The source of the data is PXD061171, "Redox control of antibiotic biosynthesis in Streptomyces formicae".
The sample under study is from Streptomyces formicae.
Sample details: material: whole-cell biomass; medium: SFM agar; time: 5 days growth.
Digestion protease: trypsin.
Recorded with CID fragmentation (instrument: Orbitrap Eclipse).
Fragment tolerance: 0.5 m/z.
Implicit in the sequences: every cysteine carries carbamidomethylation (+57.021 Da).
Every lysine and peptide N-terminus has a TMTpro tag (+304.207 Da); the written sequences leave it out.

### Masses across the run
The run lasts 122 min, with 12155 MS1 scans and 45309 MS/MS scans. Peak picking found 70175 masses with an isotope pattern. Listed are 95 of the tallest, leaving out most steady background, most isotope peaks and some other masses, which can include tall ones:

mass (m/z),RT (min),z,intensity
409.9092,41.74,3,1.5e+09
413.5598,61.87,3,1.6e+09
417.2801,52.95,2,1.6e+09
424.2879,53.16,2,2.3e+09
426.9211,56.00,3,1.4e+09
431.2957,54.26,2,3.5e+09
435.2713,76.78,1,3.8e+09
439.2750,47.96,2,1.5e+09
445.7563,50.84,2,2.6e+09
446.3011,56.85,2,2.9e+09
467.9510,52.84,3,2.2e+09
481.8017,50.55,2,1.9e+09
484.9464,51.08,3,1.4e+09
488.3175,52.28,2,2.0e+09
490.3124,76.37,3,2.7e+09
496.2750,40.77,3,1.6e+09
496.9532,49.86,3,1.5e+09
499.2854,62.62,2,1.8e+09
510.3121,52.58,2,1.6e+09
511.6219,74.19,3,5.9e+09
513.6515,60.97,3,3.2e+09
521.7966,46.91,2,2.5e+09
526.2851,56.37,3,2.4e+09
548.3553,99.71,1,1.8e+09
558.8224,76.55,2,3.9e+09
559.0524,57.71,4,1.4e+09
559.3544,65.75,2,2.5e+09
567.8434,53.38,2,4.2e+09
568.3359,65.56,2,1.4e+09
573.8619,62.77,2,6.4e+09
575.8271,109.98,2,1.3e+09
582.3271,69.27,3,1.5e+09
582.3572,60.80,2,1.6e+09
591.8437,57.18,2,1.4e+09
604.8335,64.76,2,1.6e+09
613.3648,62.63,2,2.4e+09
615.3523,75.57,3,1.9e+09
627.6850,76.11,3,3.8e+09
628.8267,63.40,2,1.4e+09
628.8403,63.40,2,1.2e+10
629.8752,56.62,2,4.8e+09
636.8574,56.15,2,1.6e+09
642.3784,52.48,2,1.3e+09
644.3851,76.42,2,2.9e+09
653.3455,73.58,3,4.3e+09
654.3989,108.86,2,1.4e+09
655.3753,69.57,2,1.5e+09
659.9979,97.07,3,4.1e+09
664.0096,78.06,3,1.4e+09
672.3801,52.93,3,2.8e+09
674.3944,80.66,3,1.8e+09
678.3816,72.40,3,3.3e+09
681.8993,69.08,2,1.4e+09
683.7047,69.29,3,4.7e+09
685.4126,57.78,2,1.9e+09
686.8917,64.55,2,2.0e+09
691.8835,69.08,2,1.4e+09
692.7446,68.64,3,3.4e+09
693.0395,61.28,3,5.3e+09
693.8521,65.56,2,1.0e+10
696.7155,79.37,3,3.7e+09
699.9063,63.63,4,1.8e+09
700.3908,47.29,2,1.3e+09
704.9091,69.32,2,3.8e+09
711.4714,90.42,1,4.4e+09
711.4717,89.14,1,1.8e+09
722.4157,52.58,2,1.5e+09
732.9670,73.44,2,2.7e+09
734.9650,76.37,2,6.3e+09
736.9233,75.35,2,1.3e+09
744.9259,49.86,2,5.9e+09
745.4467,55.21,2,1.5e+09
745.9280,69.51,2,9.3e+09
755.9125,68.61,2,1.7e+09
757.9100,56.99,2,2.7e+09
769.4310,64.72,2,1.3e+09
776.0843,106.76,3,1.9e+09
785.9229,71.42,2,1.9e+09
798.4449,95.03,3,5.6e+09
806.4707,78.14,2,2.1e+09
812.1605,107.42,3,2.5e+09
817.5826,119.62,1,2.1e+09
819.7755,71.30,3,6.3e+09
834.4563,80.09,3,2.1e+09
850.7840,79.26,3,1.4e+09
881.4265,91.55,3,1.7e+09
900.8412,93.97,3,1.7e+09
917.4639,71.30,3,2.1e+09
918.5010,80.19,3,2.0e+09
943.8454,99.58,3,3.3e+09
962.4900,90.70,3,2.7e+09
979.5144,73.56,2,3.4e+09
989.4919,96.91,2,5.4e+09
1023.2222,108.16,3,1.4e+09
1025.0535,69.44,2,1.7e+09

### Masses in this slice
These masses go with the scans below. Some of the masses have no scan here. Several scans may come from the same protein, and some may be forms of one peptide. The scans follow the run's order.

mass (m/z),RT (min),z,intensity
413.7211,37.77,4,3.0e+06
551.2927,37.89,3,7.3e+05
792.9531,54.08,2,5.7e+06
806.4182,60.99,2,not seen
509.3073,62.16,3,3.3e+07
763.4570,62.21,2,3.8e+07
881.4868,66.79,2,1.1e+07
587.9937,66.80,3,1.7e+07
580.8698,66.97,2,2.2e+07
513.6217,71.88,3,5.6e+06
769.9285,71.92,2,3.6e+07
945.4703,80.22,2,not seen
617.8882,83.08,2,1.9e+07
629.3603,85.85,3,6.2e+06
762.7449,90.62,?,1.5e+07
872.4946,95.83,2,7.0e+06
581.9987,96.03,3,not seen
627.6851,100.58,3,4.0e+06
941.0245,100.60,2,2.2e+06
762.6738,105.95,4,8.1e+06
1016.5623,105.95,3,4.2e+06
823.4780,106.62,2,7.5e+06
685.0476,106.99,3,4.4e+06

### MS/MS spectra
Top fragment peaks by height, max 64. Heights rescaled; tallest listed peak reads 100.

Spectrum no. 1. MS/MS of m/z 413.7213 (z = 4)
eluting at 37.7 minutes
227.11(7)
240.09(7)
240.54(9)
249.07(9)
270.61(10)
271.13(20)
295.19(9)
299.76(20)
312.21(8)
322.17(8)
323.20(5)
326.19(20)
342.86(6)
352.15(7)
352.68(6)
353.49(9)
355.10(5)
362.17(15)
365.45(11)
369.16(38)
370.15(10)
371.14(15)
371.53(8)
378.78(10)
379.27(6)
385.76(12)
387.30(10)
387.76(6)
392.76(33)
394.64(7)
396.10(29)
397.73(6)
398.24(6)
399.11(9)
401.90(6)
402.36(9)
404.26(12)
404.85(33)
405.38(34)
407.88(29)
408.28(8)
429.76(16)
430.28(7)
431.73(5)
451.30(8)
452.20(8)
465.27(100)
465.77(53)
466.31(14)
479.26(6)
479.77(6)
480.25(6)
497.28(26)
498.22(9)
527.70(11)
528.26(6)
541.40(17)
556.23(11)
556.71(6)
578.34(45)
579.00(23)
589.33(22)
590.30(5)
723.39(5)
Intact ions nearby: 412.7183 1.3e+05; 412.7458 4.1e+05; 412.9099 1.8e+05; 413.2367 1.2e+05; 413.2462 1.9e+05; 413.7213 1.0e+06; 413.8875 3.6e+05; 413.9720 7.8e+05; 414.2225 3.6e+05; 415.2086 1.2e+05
Candidate: VHGPYAPEQGHR [near certain]
Source protein: Glycogen debranching enzyme (KY5_6311c, A0A291QHX7)
Marked peaks: 271.13: b2++, 295.19: y2-NH3+, 299.76: b3++, 312.21: y2+, 362.17: y6++, 369.16: y3+, 370.15: y3+ M+1, 397.73: y7++, 404.26: b1+, 429.76: b5++, 465.27: b6++, 480.25: y4-NH3+, 497.28: y4+, 498.22: y4+ M+1, 527.70: y9++, 541.40: b2+, 556.23: y10++, 578.34: b8++, 723.39: y6+

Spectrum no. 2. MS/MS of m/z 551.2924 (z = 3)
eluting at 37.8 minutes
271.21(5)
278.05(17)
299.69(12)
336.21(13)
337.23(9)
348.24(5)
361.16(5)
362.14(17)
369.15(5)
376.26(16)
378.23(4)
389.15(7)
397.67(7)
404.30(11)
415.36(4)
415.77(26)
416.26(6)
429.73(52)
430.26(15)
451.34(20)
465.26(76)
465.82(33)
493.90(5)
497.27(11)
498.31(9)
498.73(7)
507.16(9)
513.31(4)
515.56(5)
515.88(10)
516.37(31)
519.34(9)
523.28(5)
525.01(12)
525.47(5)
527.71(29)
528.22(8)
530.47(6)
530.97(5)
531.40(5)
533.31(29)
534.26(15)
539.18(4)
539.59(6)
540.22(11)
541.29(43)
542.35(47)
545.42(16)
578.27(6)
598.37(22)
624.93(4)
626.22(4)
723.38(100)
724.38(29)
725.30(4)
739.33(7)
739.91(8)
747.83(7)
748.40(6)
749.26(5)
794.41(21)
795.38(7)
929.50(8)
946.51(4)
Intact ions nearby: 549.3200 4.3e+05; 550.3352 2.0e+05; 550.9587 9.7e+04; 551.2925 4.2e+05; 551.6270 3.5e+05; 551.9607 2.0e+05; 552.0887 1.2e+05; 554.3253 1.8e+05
The same neutral mass as scan 1, in a different charge state and at about the same time. Recurring here: that scan's b6++, b8++, y3+, y4+, y6+, y6++, y7++ and y9++.
Candidate: VHGPYAPEQGHR [near certain]
Source protein: Glycogen debranching enzyme (KY5_6311c, A0A291QHX7)
Marked peaks: 271.21: b2++, 299.69: b3++, 348.24: b4++, 362.14: y6++, 369.15: y3+, 376.26: a1+, 397.67: y7++, 404.30: b1+, 429.73: b5++, 465.26: b6++, 497.27: y4+, 527.71: y9++, 541.29: b2+, 545.42: parent-H2O+++, 578.27: b8++, 598.37: b3+, 624.93: y11++, 626.22: y5+, 723.38: y6+, 724.38: y6+ M+1, 739.33: b11++, 794.41: y7+, 795.38: y7+ M+1, 929.50: b6+

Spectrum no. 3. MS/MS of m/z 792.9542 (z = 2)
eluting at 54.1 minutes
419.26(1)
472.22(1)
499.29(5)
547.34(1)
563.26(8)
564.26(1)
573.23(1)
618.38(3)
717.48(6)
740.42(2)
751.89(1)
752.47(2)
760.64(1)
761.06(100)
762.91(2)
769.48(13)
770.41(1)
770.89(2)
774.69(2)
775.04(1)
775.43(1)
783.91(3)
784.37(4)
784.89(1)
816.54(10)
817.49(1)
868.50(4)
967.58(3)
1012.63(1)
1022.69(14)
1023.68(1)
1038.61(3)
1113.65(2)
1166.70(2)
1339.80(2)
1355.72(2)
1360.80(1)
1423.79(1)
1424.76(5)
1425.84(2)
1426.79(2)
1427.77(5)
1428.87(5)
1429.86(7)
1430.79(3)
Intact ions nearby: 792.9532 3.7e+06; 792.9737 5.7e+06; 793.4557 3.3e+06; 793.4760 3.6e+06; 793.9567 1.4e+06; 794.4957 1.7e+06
Candidate: NQAVVPVTPEAR [near certain]
Source protein: Putative oxidoreductase (KY5_3993, A0A291QBC9)
Marked peaks: 618.38: b3+, 717.48: b4+, 752.47: y7-NH3+, 769.48: y7+, 770.41: y7+ M+1, 783.91: parent-H2O++, 816.54: b5+, 817.49: b5+ M+1, 868.50: y8+, 967.58: y9+, 1012.63: b7+, 1038.61: y10+, 1113.65: b8+, 1339.80: b10+

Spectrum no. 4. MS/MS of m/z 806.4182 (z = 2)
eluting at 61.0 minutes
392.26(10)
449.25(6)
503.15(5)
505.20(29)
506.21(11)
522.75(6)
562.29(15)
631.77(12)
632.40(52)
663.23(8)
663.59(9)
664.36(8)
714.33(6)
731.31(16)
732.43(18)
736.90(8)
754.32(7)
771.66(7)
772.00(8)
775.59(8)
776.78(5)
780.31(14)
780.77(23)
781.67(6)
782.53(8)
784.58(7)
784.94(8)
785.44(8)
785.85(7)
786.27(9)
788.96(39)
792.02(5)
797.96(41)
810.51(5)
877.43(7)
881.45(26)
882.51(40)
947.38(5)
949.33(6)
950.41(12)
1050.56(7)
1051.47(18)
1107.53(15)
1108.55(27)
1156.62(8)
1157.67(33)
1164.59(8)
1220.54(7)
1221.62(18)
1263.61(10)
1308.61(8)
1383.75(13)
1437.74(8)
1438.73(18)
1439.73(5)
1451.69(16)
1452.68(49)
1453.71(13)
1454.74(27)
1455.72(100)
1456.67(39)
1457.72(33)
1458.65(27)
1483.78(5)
Candidate: SGLTFAPEGGSER [near certain]
Source protein: TIGR03960 family B12-binding radical SAM protein (J4032_30130, A0ABY3WX71)
Marked peaks: 392.26: b1+, 449.25: b2+, 505.20: y5+, 506.21: y5+ M+1, 562.29: b3+, 663.23: b4+, 714.33: y7-NH3+, 731.31: y7+, 782.53: a5+, 785.44: y8-NH3+, 810.51: b5+, 881.45: b6+, 949.33: y9+, 1050.56: y10+, 1107.53: b8+, 1164.59: b9+, 1220.54: y12+, 1221.62: b10+, 1308.61: b11+, 1437.74: b12+

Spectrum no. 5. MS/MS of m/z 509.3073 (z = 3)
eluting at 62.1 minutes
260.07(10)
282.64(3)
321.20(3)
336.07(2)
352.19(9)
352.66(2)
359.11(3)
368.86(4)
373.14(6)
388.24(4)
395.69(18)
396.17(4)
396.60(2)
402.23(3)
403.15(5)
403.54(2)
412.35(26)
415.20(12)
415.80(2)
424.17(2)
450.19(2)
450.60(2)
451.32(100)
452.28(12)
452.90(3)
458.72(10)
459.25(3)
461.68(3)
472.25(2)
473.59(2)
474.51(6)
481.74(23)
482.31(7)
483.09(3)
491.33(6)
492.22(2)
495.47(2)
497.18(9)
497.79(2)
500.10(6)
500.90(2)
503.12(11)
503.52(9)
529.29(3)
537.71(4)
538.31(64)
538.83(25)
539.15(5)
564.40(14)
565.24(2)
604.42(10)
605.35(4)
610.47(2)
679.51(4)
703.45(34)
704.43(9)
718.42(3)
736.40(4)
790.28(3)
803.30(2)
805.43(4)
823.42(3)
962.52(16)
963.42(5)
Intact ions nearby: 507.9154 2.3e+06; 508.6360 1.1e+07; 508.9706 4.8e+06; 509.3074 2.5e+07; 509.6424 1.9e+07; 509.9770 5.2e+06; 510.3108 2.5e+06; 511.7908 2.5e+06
Candidate: AEVVSGDLK [near certain]
Source protein: 3-dehydroquinate synthase (aroB, A0A291Q465)
Marked peaks: 352.19: b4++, 368.86: y4++, 395.69: b5++, 412.35: y5++, 415.20: b6-H2O++, 451.32: y1+, 452.28: y1+ M+1, 481.74: b7++, 503.52: parent-H2O+++, 538.31: b8++, 564.40: y2+, 565.24: y2+ M+1, 604.42: b3+, 605.35: b3+ M+1, 679.51: y3+, 703.45: b4+, 704.43: b4+ M+1, 718.42: y4-H2O+, 736.40: y4+, 805.43: y5-H2O+, 823.42: y5+, 962.52: b7+, 963.42: b7+ M+1

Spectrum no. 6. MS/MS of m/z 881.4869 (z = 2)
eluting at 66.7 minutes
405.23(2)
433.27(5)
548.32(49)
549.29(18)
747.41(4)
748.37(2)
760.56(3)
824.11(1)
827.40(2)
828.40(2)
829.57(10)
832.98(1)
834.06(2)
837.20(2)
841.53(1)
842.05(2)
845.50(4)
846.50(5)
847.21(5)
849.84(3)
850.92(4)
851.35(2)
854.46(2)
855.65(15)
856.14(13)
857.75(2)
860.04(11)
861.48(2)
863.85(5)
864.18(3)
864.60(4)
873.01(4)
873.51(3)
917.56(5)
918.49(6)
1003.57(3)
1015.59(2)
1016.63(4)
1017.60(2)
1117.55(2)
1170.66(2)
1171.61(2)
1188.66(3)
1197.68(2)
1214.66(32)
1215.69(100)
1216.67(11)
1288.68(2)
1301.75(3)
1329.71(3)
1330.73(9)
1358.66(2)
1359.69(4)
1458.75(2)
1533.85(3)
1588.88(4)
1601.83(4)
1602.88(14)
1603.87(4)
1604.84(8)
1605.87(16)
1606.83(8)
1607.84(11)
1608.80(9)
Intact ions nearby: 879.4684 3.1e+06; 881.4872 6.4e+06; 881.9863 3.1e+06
Candidate: QDPTVGITALGTER [near certain]
Source protein: UDP-N-acetylglucosamine--N-acetylmuramyl-(pentapeptide) pyrophosphoryl-undecaprenol N-acetylglucosamine transferase (murG, A0A291Q647)
Marked peaks: 433.27: b1+, 548.32: b2+, 549.29: b2+ M+1, 747.41: y7+, 845.50: b5+, 917.56: y9+, 1015.59: b7+, 1016.63: y10+, 1017.60: y10+ M+1, 1170.66: b9-NH3+, 1197.68: y12-NH3+, 1214.66: y12+, 1329.71: y13+

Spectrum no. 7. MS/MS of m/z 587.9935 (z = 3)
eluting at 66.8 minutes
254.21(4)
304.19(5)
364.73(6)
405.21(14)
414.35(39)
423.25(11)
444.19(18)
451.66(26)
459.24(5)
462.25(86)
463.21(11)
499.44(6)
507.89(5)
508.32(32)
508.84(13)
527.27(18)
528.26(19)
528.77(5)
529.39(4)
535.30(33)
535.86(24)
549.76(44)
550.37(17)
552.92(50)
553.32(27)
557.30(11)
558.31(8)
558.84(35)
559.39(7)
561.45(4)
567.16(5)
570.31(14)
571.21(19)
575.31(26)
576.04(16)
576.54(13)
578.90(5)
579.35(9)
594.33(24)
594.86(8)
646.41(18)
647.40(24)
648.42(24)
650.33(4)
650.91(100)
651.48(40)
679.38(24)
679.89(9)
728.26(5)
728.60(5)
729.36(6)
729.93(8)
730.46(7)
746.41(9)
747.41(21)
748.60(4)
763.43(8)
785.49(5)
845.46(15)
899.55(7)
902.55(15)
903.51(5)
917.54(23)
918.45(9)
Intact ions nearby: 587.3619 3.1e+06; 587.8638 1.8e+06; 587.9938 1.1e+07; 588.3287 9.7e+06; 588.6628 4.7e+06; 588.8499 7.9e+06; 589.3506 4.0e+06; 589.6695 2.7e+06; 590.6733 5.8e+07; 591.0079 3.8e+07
Same neutral mass as scan 6, in a different charge state and at about the same time. The peaks in common include scan 6's b5+, y7+ and y9+.
Candidate: QDPTVGITALGTER [near certain]
Source protein: UDP-N-acetylglucosamine--N-acetylmuramyl-(pentapeptide) pyrophosphoryl-undecaprenol N-acetylglucosamine transferase (murG, A0A291Q647)
Marked peaks: 304.19: y2+, 405.21: y3+, 444.19: y4-H2O+, 459.24: y9++, 462.25: y4+, 463.21: y4+ M+1, 499.44: b7-H2O++, 508.32: b7++, 549.76: b8-H2O++, 557.30: y5-H2O+, 558.84: b8++, 575.31: y5+, 594.33: b9++, 646.41: y6+, 650.91: b10++, 679.38: b11++, 729.93: b12++, 746.41: b4+, 747.41: y7+, 748.60: y7+ M+1, 785.49: b13-H2O++, 845.46: b5+, 899.55: y9-H2O+, 902.55: b6+, 903.51: b6+ M+1, 917.54: y9+, 918.45: y9+ M+1

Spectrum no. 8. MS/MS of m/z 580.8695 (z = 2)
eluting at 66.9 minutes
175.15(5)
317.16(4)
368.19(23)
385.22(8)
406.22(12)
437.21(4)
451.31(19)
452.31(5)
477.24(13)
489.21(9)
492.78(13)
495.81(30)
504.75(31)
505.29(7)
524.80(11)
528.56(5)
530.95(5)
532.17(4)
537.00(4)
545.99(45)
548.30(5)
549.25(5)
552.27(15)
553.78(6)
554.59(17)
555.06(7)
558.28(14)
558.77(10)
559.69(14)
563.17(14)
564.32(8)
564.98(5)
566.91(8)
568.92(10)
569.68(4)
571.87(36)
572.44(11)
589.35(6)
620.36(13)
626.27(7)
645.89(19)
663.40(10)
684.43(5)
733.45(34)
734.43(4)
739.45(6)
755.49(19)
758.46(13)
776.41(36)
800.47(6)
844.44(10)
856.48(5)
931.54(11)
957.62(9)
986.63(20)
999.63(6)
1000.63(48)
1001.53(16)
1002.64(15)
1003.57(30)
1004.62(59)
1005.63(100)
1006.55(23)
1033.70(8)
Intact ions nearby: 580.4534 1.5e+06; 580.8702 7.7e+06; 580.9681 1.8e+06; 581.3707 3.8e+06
Candidate: TAVSLPIR [near certain]
Source protein: Erythropoiesis-stimulating protein (KY5_0477c, A0A291Q1X6)
Marked peaks: 175.15: y1+, 368.19: y3-NH3+, 385.22: y3+, 406.22: b1+, 477.24: b2+, 548.30: a3+, 558.28: b3-H2O+, 571.87: parent-H2O++, 663.40: b4+, 684.43: y6+, 755.49: y7+, 758.46: b5-H2O+, 776.41: b5+, 986.63: b7+

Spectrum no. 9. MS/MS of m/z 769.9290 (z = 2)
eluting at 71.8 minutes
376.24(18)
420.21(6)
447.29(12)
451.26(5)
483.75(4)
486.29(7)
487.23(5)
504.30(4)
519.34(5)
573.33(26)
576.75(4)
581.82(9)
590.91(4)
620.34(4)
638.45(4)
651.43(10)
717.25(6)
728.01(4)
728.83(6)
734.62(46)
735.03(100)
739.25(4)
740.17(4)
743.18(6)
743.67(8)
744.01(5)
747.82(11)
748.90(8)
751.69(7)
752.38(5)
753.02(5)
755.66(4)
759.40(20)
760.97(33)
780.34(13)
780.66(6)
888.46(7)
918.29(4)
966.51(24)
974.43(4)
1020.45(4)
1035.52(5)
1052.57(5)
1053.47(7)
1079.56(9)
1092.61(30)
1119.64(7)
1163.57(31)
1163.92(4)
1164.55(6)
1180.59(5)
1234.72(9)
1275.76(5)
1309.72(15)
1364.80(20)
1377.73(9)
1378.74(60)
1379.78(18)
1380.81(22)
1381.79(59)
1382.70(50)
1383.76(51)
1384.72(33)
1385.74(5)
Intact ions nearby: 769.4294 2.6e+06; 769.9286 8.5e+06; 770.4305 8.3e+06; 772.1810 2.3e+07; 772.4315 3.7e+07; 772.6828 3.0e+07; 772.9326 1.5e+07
Candidate: AAGFEGELTIAR [near certain]
Source protein: Ribonuclease Z (rnz, A0A291Q7H9)
Marked peaks: 376.24: b1+, 447.29: b2+, 486.29: b3-H2O+, 504.30: b3+, 573.33: y5+, 651.43: b4+, 752.38: a5+, 759.40: y7+, 760.97: parent-H2O++, 780.34: b5+, 888.46: y8+, 966.51: b7+, 1035.52: y9+, 1079.56: b8+, 1092.61: y10+, 1163.57: y11+, 1180.59: b9+, 1275.76: b10-H2O+, 1364.80: b11+

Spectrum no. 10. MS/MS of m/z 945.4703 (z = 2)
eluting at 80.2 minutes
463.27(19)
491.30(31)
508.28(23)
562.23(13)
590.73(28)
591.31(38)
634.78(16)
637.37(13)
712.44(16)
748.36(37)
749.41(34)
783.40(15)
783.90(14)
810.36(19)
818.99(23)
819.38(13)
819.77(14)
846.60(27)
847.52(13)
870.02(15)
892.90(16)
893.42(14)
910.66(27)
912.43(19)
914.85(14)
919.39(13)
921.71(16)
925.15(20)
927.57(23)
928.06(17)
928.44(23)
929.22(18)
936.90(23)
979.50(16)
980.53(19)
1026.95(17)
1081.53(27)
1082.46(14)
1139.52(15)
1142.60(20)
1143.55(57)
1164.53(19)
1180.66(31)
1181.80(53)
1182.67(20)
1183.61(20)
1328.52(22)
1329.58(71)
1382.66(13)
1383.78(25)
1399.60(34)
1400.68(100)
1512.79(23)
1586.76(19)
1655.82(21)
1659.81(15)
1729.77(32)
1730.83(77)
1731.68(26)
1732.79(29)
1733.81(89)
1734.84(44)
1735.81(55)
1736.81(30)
Candidate: WAGEYGITAEEFGR [near certain]
Source protein: Phosphatase YfbT (KY5_1347c, A0A291Q4D5)
Marked peaks: 463.27: a1+, 491.30: b1+, 508.28: y4+, 562.23: b2+, 591.31: a3+, 637.37: y5+, 748.36: b4+, 893.42: b5-H2O+, 979.50: y9+, 1081.53: b7+, 1082.46: b7+ M+1, 1142.60: y10+, 1164.53: b8-H2O+, 1328.52: y12+, 1382.66: b10+, 1399.60: y13+

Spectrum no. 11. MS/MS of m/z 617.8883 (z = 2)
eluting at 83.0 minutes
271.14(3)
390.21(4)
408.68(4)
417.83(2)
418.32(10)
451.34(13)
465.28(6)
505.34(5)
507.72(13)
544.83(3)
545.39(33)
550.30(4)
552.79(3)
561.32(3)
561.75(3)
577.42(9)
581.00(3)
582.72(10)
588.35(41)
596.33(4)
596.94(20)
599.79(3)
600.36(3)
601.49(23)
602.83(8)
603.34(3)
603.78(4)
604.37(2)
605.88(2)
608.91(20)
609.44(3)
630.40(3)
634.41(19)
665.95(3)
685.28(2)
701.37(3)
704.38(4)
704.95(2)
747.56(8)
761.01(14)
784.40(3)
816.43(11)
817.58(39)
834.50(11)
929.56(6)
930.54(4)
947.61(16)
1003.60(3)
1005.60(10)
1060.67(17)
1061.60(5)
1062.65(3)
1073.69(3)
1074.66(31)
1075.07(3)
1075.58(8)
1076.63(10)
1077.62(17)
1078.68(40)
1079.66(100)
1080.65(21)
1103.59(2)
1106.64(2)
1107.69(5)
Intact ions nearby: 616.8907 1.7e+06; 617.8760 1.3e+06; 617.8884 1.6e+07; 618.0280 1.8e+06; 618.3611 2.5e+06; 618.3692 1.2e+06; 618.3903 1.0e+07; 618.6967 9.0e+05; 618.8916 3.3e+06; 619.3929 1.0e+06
Candidate: LSELSLIR [near certain]
Source protein: Erythropoiesis-stimulating protein (KY5_0477c, A0A291Q1X6)
Marked peaks: 271.14: y2-NH3+, 418.32: b1+, 505.34: b2+, 601.49: y5+, 608.91: parent-H2O++, 634.41: b3+, 747.56: b4+, 816.43: b5-H2O+, 817.58: y7+, 834.50: b5+, 929.56: b6-H2O+, 930.54: b6-H2O+ M+1, 947.61: b6+, 1060.67: b7+, 1061.60: b7+ M+1

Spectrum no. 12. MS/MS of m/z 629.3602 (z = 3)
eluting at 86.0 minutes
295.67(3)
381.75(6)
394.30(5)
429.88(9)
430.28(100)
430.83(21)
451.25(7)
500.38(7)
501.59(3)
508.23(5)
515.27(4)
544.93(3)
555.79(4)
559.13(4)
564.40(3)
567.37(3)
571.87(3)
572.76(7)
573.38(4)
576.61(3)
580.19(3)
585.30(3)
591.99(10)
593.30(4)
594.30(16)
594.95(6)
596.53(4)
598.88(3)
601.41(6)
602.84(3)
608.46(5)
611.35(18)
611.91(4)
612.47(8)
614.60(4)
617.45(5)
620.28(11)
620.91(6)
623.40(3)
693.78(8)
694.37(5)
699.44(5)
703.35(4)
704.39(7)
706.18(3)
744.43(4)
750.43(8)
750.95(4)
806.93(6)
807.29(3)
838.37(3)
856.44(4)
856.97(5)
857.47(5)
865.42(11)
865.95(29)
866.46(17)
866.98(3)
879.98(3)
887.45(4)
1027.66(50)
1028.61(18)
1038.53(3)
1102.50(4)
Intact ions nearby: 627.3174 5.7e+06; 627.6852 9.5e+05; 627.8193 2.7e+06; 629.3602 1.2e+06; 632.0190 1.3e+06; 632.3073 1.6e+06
Candidate: REPGDGLLDELIVR [near certain]
Source protein: Putative cytochrome P450 (KY5_6369c, A0A291QIN3)
Marked peaks: 430.28: b5++, 500.38: y4+, 573.38: b2-NH3+, 611.35: y5-H2O+, 620.28: b9-H2O++, 750.43: b11++, 857.47: y7+, 1027.66: y9+, 1028.61: y9+ M+1

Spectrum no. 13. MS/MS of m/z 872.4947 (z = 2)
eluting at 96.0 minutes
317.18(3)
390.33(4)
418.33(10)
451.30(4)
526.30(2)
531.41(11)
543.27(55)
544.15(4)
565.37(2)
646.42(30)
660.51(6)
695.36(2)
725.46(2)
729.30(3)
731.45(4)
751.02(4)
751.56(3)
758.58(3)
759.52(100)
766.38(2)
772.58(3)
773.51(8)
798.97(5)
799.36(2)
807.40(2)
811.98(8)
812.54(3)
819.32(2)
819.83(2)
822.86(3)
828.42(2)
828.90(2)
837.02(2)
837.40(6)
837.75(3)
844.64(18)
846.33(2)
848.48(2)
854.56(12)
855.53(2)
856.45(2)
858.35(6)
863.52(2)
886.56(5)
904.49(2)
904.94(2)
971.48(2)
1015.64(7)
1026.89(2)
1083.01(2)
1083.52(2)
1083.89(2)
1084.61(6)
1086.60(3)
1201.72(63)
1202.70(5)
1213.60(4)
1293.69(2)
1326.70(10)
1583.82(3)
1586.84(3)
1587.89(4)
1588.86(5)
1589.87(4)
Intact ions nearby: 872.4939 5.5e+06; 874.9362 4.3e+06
Candidate: ILELIEADPEAAR [near certain]
Source protein: 3-dehydroquinate synthase (aroB, A0A291Q465)
Marked peaks: 317.18: y3+, 390.33: a1+, 418.33: b1+, 526.30: y5-NH3+, 531.41: b2+, 543.27: y5+, 544.15: y5+ M+1, 660.51: b3+, 729.30: y7+, 773.51: b4+, 858.35: y8+, 886.56: b5+, 971.48: y9+, 1015.64: b6+, 1084.61: y10+, 1086.60: b7+, 1201.72: b8+, 1202.70: b8+ M+1, 1213.60: y11+, 1326.70: y12+

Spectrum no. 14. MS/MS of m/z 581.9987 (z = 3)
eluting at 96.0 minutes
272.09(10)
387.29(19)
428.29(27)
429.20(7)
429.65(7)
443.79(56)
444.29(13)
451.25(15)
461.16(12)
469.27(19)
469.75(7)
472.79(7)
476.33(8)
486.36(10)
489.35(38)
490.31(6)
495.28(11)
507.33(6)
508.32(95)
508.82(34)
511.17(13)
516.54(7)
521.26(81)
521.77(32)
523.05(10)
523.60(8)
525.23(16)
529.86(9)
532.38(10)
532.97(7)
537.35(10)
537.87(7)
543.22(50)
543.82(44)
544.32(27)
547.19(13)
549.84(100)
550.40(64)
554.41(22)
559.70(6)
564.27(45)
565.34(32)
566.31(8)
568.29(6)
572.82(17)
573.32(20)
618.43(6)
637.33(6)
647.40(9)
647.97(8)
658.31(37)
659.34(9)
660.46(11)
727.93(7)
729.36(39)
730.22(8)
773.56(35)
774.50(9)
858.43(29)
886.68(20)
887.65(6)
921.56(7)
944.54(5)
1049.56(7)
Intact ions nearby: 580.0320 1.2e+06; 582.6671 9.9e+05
The same neutral mass as scan 13, at another charge and at about the same time. Recurring here: that scan's b3+, b4+, b5+, y5+, y7+ and y8+.
Candidate: ILELIEADPEAAR [near certain]
Source protein: 3-dehydroquinate synthase (aroB, A0A291Q465)
Marked peaks: 272.09: y5++, 387.29: b4++, 428.29: y4-H2O+, 429.65: y8++, 486.36: y9++, 508.32: b6++, 525.23: y5-H2O+, 543.22: y5+, 543.82: b7++, 658.31: y6+, 659.34: y6+ M+1, 660.46: b3+, 729.36: y7+, 730.22: y7+ M+1, 773.56: b4+, 774.50: b4+ M+1, 858.43: y8+, 886.68: b5+, 887.65: b5+ M+1

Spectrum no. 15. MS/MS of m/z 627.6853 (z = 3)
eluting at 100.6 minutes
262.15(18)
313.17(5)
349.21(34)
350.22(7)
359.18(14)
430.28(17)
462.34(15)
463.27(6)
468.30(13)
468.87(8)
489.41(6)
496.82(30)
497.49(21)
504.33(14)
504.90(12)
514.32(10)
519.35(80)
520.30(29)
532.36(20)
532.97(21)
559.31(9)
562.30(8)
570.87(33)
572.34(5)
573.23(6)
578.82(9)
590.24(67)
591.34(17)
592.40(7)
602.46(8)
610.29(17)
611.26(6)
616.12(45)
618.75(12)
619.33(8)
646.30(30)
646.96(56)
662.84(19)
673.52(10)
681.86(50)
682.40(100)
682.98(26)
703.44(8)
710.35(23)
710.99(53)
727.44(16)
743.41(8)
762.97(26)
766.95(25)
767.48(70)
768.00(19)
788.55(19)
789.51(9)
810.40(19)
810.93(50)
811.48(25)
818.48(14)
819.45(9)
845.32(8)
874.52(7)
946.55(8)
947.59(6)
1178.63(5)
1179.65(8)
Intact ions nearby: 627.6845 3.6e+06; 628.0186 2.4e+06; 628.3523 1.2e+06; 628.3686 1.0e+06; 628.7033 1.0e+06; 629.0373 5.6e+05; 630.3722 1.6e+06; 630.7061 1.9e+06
Candidate: AILADFGADIAGLSSR [near certain]
Source protein: Erythropoiesis-stimulating protein (KY5_0477c, A0A291Q1X6)
Marked peaks: 262.15: y2+, 349.21: y3+, 350.22: y3+ M+1, 462.34: y4+, 463.27: y4+ M+1, 489.41: b2+, 519.35: y5+, 520.30: y5+ M+1, 532.36: b8++, 572.34: y6-H2O+, 573.23: y6-NH3+, 590.24: y6+ or b9++, 602.46: b3+, 646.30: b10++, 673.52: b4+, 681.86: b11++, 703.44: y7+, 710.35: b12++, 766.95: b13++, 788.55: b5+, 789.51: b5+ M+1, 810.93: b14++, 818.48: y8+, 946.55: y10+, 1178.63: b9+

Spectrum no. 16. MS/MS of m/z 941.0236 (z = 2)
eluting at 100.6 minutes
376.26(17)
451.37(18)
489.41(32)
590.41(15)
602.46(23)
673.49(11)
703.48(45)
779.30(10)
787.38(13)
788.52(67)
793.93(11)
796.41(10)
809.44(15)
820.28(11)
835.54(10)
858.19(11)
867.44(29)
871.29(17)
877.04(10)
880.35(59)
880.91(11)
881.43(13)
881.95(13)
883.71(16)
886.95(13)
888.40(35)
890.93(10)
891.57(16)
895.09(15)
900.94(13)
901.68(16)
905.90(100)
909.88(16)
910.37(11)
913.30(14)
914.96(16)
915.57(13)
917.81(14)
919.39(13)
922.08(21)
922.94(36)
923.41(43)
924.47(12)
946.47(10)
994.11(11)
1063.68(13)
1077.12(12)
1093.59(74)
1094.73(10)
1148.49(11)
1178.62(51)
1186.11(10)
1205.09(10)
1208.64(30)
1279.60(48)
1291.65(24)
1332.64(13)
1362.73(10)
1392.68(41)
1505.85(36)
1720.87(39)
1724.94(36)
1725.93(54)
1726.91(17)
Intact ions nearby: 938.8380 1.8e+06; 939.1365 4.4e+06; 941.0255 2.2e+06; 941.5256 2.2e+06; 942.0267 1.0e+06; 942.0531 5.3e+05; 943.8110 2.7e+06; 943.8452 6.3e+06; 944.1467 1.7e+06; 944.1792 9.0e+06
The same neutral mass as scan 15, at another charge and at about the same time. The peaks in common include that scan's b2+, b3+, b4+, b5+, b9+, y7+ and y10+.
Candidate: AILADFGADIAGLSSR [near certain]
Source protein: Erythropoiesis-stimulating protein (KY5_0477c, A0A291Q1X6)
Marked peaks: 376.26: b1+, 489.41: b2+, 590.41: y6+, 602.46: b3+, 673.49: b4+, 703.48: y7+, 788.52: b5+, 946.47: y10+, 1063.68: b8+, 1093.59: y11+, 1094.73: y11+ M+1, 1178.62: b9+, 1208.64: y12+, 1279.60: y13+, 1291.65: b10+, 1362.73: b11+, 1392.68: y14+, 1505.85: y15+

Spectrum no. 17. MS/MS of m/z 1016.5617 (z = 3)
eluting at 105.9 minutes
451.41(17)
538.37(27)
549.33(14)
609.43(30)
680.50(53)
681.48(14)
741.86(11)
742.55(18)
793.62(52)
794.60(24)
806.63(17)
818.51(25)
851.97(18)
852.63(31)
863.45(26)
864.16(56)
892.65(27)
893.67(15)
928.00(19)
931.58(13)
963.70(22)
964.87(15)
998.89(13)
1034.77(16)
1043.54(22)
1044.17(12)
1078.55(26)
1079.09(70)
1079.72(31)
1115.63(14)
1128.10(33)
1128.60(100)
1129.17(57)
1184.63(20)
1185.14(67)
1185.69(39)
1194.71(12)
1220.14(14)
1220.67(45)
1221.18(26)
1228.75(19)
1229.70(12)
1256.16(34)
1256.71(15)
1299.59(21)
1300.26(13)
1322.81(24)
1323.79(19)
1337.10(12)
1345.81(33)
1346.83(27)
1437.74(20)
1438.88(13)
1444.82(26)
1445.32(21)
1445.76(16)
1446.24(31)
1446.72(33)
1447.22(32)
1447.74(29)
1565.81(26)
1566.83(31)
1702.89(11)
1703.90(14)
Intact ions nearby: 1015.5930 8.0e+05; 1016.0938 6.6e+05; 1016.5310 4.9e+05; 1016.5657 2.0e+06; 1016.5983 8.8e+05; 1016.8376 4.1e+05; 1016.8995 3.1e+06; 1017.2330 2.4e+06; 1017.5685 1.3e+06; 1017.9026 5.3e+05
Candidate: ALAEELTTLVHGADQCAAVIAASK [near certain]
Source protein: Tyrosine--tRNA ligase (tyrS, A0A291Q4S8)
Marked peaks: 451.41: y1+, 538.37: y2+, 609.43: y3+, 680.50: y4+, 681.48: y4+ M+1, 793.62: y5+, 794.60: y5+ M+1, 818.51: b5+, 851.97: y14++, 863.45: b14++, 892.65: y6+, 893.67: y6+ M+1, 931.58: b6+, 963.70: y7+, 964.87: y7+ M+1, 1034.77: y8+, 1078.55: b18++, 1115.63: y19++ or b8-H2O+, 1128.10: b19++, 1184.63: b20++, 1194.71: y9+, 1220.14: b21++, 1228.75: b9-H2O+, 1229.70: b9-H2O+ M+1, 1256.16: b22++, 1299.59: b23++, 1322.81: y10+, 1323.79: y10+ M+1, 1337.10: y23++, 1345.81: b10+, 1346.83: b10+ M+1, 1437.74: y11+, 1438.88: y11+ M+1, 1565.81: y13+, 1566.83: y13+ M+1, 1702.89: y14+, 1703.90: y14+ M+1

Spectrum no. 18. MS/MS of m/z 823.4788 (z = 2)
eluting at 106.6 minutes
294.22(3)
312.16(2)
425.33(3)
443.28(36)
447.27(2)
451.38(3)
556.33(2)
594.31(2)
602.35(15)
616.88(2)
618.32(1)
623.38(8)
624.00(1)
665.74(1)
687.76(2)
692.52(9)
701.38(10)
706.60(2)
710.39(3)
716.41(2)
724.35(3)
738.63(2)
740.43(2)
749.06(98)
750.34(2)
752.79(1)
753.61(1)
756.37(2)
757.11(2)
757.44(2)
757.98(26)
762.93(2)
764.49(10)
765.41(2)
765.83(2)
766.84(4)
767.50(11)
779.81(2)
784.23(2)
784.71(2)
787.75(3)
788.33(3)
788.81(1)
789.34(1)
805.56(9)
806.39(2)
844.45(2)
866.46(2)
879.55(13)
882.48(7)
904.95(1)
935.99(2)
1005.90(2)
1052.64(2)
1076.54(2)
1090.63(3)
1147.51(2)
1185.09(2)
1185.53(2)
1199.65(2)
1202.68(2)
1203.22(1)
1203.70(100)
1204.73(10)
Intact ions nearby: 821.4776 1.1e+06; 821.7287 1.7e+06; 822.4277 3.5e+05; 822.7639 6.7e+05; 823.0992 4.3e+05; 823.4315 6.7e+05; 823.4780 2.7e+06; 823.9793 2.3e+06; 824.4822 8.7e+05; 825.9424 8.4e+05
Candidate: AAFGLDPNLPTLL [near certain]
Source protein: UDP-N-acetylglucosamine--N-acetylmuramyl-(pentapeptide) pyrophosphoryl-undecaprenol N-acetylglucosamine transferase (murG, A0A291Q647)
Marked peaks: 425.33: y4-H2O+, 443.28: y4+, 447.27: b2+, 623.38: a4+, 764.49: b5+, 765.41: b5+ M+1, 767.50: y7+, 879.55: b6+, 882.48: y8+, 1090.63: b8+, 1203.70: b9+, 1204.73: b9+ M+1

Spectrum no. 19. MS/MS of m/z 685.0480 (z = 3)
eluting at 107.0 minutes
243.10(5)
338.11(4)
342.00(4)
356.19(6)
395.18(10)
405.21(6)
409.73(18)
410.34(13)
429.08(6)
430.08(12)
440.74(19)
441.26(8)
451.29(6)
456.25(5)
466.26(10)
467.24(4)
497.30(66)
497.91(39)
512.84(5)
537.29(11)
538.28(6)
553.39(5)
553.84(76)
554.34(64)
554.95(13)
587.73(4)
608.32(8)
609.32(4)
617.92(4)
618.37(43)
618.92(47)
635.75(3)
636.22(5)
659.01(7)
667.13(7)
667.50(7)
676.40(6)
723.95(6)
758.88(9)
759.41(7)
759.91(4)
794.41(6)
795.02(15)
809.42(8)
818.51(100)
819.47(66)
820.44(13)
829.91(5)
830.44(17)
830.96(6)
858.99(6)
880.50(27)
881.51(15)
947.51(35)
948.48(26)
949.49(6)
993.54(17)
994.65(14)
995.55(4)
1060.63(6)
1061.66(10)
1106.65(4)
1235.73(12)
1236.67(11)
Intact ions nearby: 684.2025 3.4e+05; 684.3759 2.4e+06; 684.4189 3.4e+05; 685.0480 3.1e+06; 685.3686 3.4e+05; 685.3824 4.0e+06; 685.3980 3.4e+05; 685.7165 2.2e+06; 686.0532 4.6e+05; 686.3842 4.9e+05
Candidate: EDFIALLEPIAAAGYR [near certain]
Source protein: N-formylglutamate deformylase (KY5_5272c, A0A291QEQ9)
Marked peaks: 338.11: y2+, 395.18: y3+, 409.73: y8++, 440.74: b5++, 466.26: y4+, 467.24: y4+ M+1, 497.30: b6++, 537.29: y5+, 553.84: b7++, 608.32: y6+, 618.37: b8++, 667.13: b9++, 758.88: b11++, 794.41: b12++, 809.42: b4+, 818.51: y8+, 819.47: y8+ M+1, 830.44: b13++, 880.50: b5+, 881.51: b5+ M+1, 947.51: y9+, 948.48: y9+ M+1, 993.54: b6+, 1060.63: y10+, 1106.65: b7+, 1235.73: b8+, 1236.67: b8+ M+1

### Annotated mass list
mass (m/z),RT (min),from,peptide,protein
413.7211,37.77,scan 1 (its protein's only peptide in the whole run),VHGPYAPEQGHR,Glycogen debranching enzyme (A0A291QHX7) (rests on one peptide)
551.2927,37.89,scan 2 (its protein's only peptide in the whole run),VHGPYAPEQGHR,Glycogen debranching enzyme (A0A291QHX7) (rests on one peptide)
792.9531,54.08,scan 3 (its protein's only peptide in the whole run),NQAVVPVTPEAR,Putative oxidoreductase (A0A291QBC9) (rests on one peptide)
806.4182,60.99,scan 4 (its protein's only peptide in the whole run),SGLTFAPEGGSER,TIGR03960 family B12-binding radical SAM protein (A0ABY3WX71) (rests on one peptide)
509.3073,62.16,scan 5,AEVVSGDLK,aroB
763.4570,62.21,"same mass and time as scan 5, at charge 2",AEVVSGDLK,aroB
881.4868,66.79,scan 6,QDPTVGITALGTER,murG
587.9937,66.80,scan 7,QDPTVGITALGTER,murG
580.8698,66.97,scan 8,TAVSLPIR,Erythropoiesis-stimulating protein (A0A291Q1X6)
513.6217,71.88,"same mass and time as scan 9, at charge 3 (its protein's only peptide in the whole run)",AAGFEGELTIAR,rnz (rests on one peptide)
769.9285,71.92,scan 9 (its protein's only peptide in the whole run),AAGFEGELTIAR,rnz (rests on one peptide)
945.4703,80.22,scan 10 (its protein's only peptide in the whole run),WAGEYGITAEEFGR,Phosphatase YfbT (A0A291Q4D5) (rests on one peptide)
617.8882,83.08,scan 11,LSELSLIR,Erythropoiesis-stimulating protein (A0A291Q1X6)
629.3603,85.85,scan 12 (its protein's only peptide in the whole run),REPGDGLLDELIVR,Putative cytochrome P450 (A0A291QIN3) (rests on one peptide)
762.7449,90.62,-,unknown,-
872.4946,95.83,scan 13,ILELIEADPEAAR,aroB
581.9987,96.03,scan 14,ILELIEADPEAAR,aroB
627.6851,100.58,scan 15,AILADFGADIAGLSSR,Erythropoiesis-stimulating protein (A0A291Q1X6)
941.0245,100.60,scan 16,AILADFGADIAGLSSR,Erythropoiesis-stimulating protein (A0A291Q1X6)
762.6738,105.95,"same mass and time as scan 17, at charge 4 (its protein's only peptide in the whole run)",ALAEELTTLVHGADQCAAVIAASK,tyrS (rests on one peptide)
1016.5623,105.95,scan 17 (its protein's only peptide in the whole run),ALAEELTTLVHGADQCAAVIAASK,tyrS (rests on one peptide)
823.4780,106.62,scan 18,AAFGLDPNLPTLL,murG
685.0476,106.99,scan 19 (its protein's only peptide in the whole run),EDFIALLEPIAAAGYR,N-formylglutamate deformylase (A0A291QEQ9) (rests on one peptide)

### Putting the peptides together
- Scans 5, 13 and 14: 2 peptides of 3-dehydroquinate synthase (aroB, A0A291Q465). These scans cover residues 202-214 and 233-241 of its 365 residues.
- Scans 6, 7 and 18: 2 peptides of UDP-N-acetylglucosamine--N-acetylmuramyl-(pentapeptide) pyrophosphoryl-undecaprenol N-acetylglucosamine transferase (murG, A0A291Q647). These scans cover residues 27-40 and 178-190 of its 364 residues.
- Scans 8, 11, 15 and 16: 3 peptides of Erythropoiesis-stimulating protein (KY5_0477c, A0A291Q1X6). These scans cover residues 31-46, 61-68 and 216-223 of its 347 residues.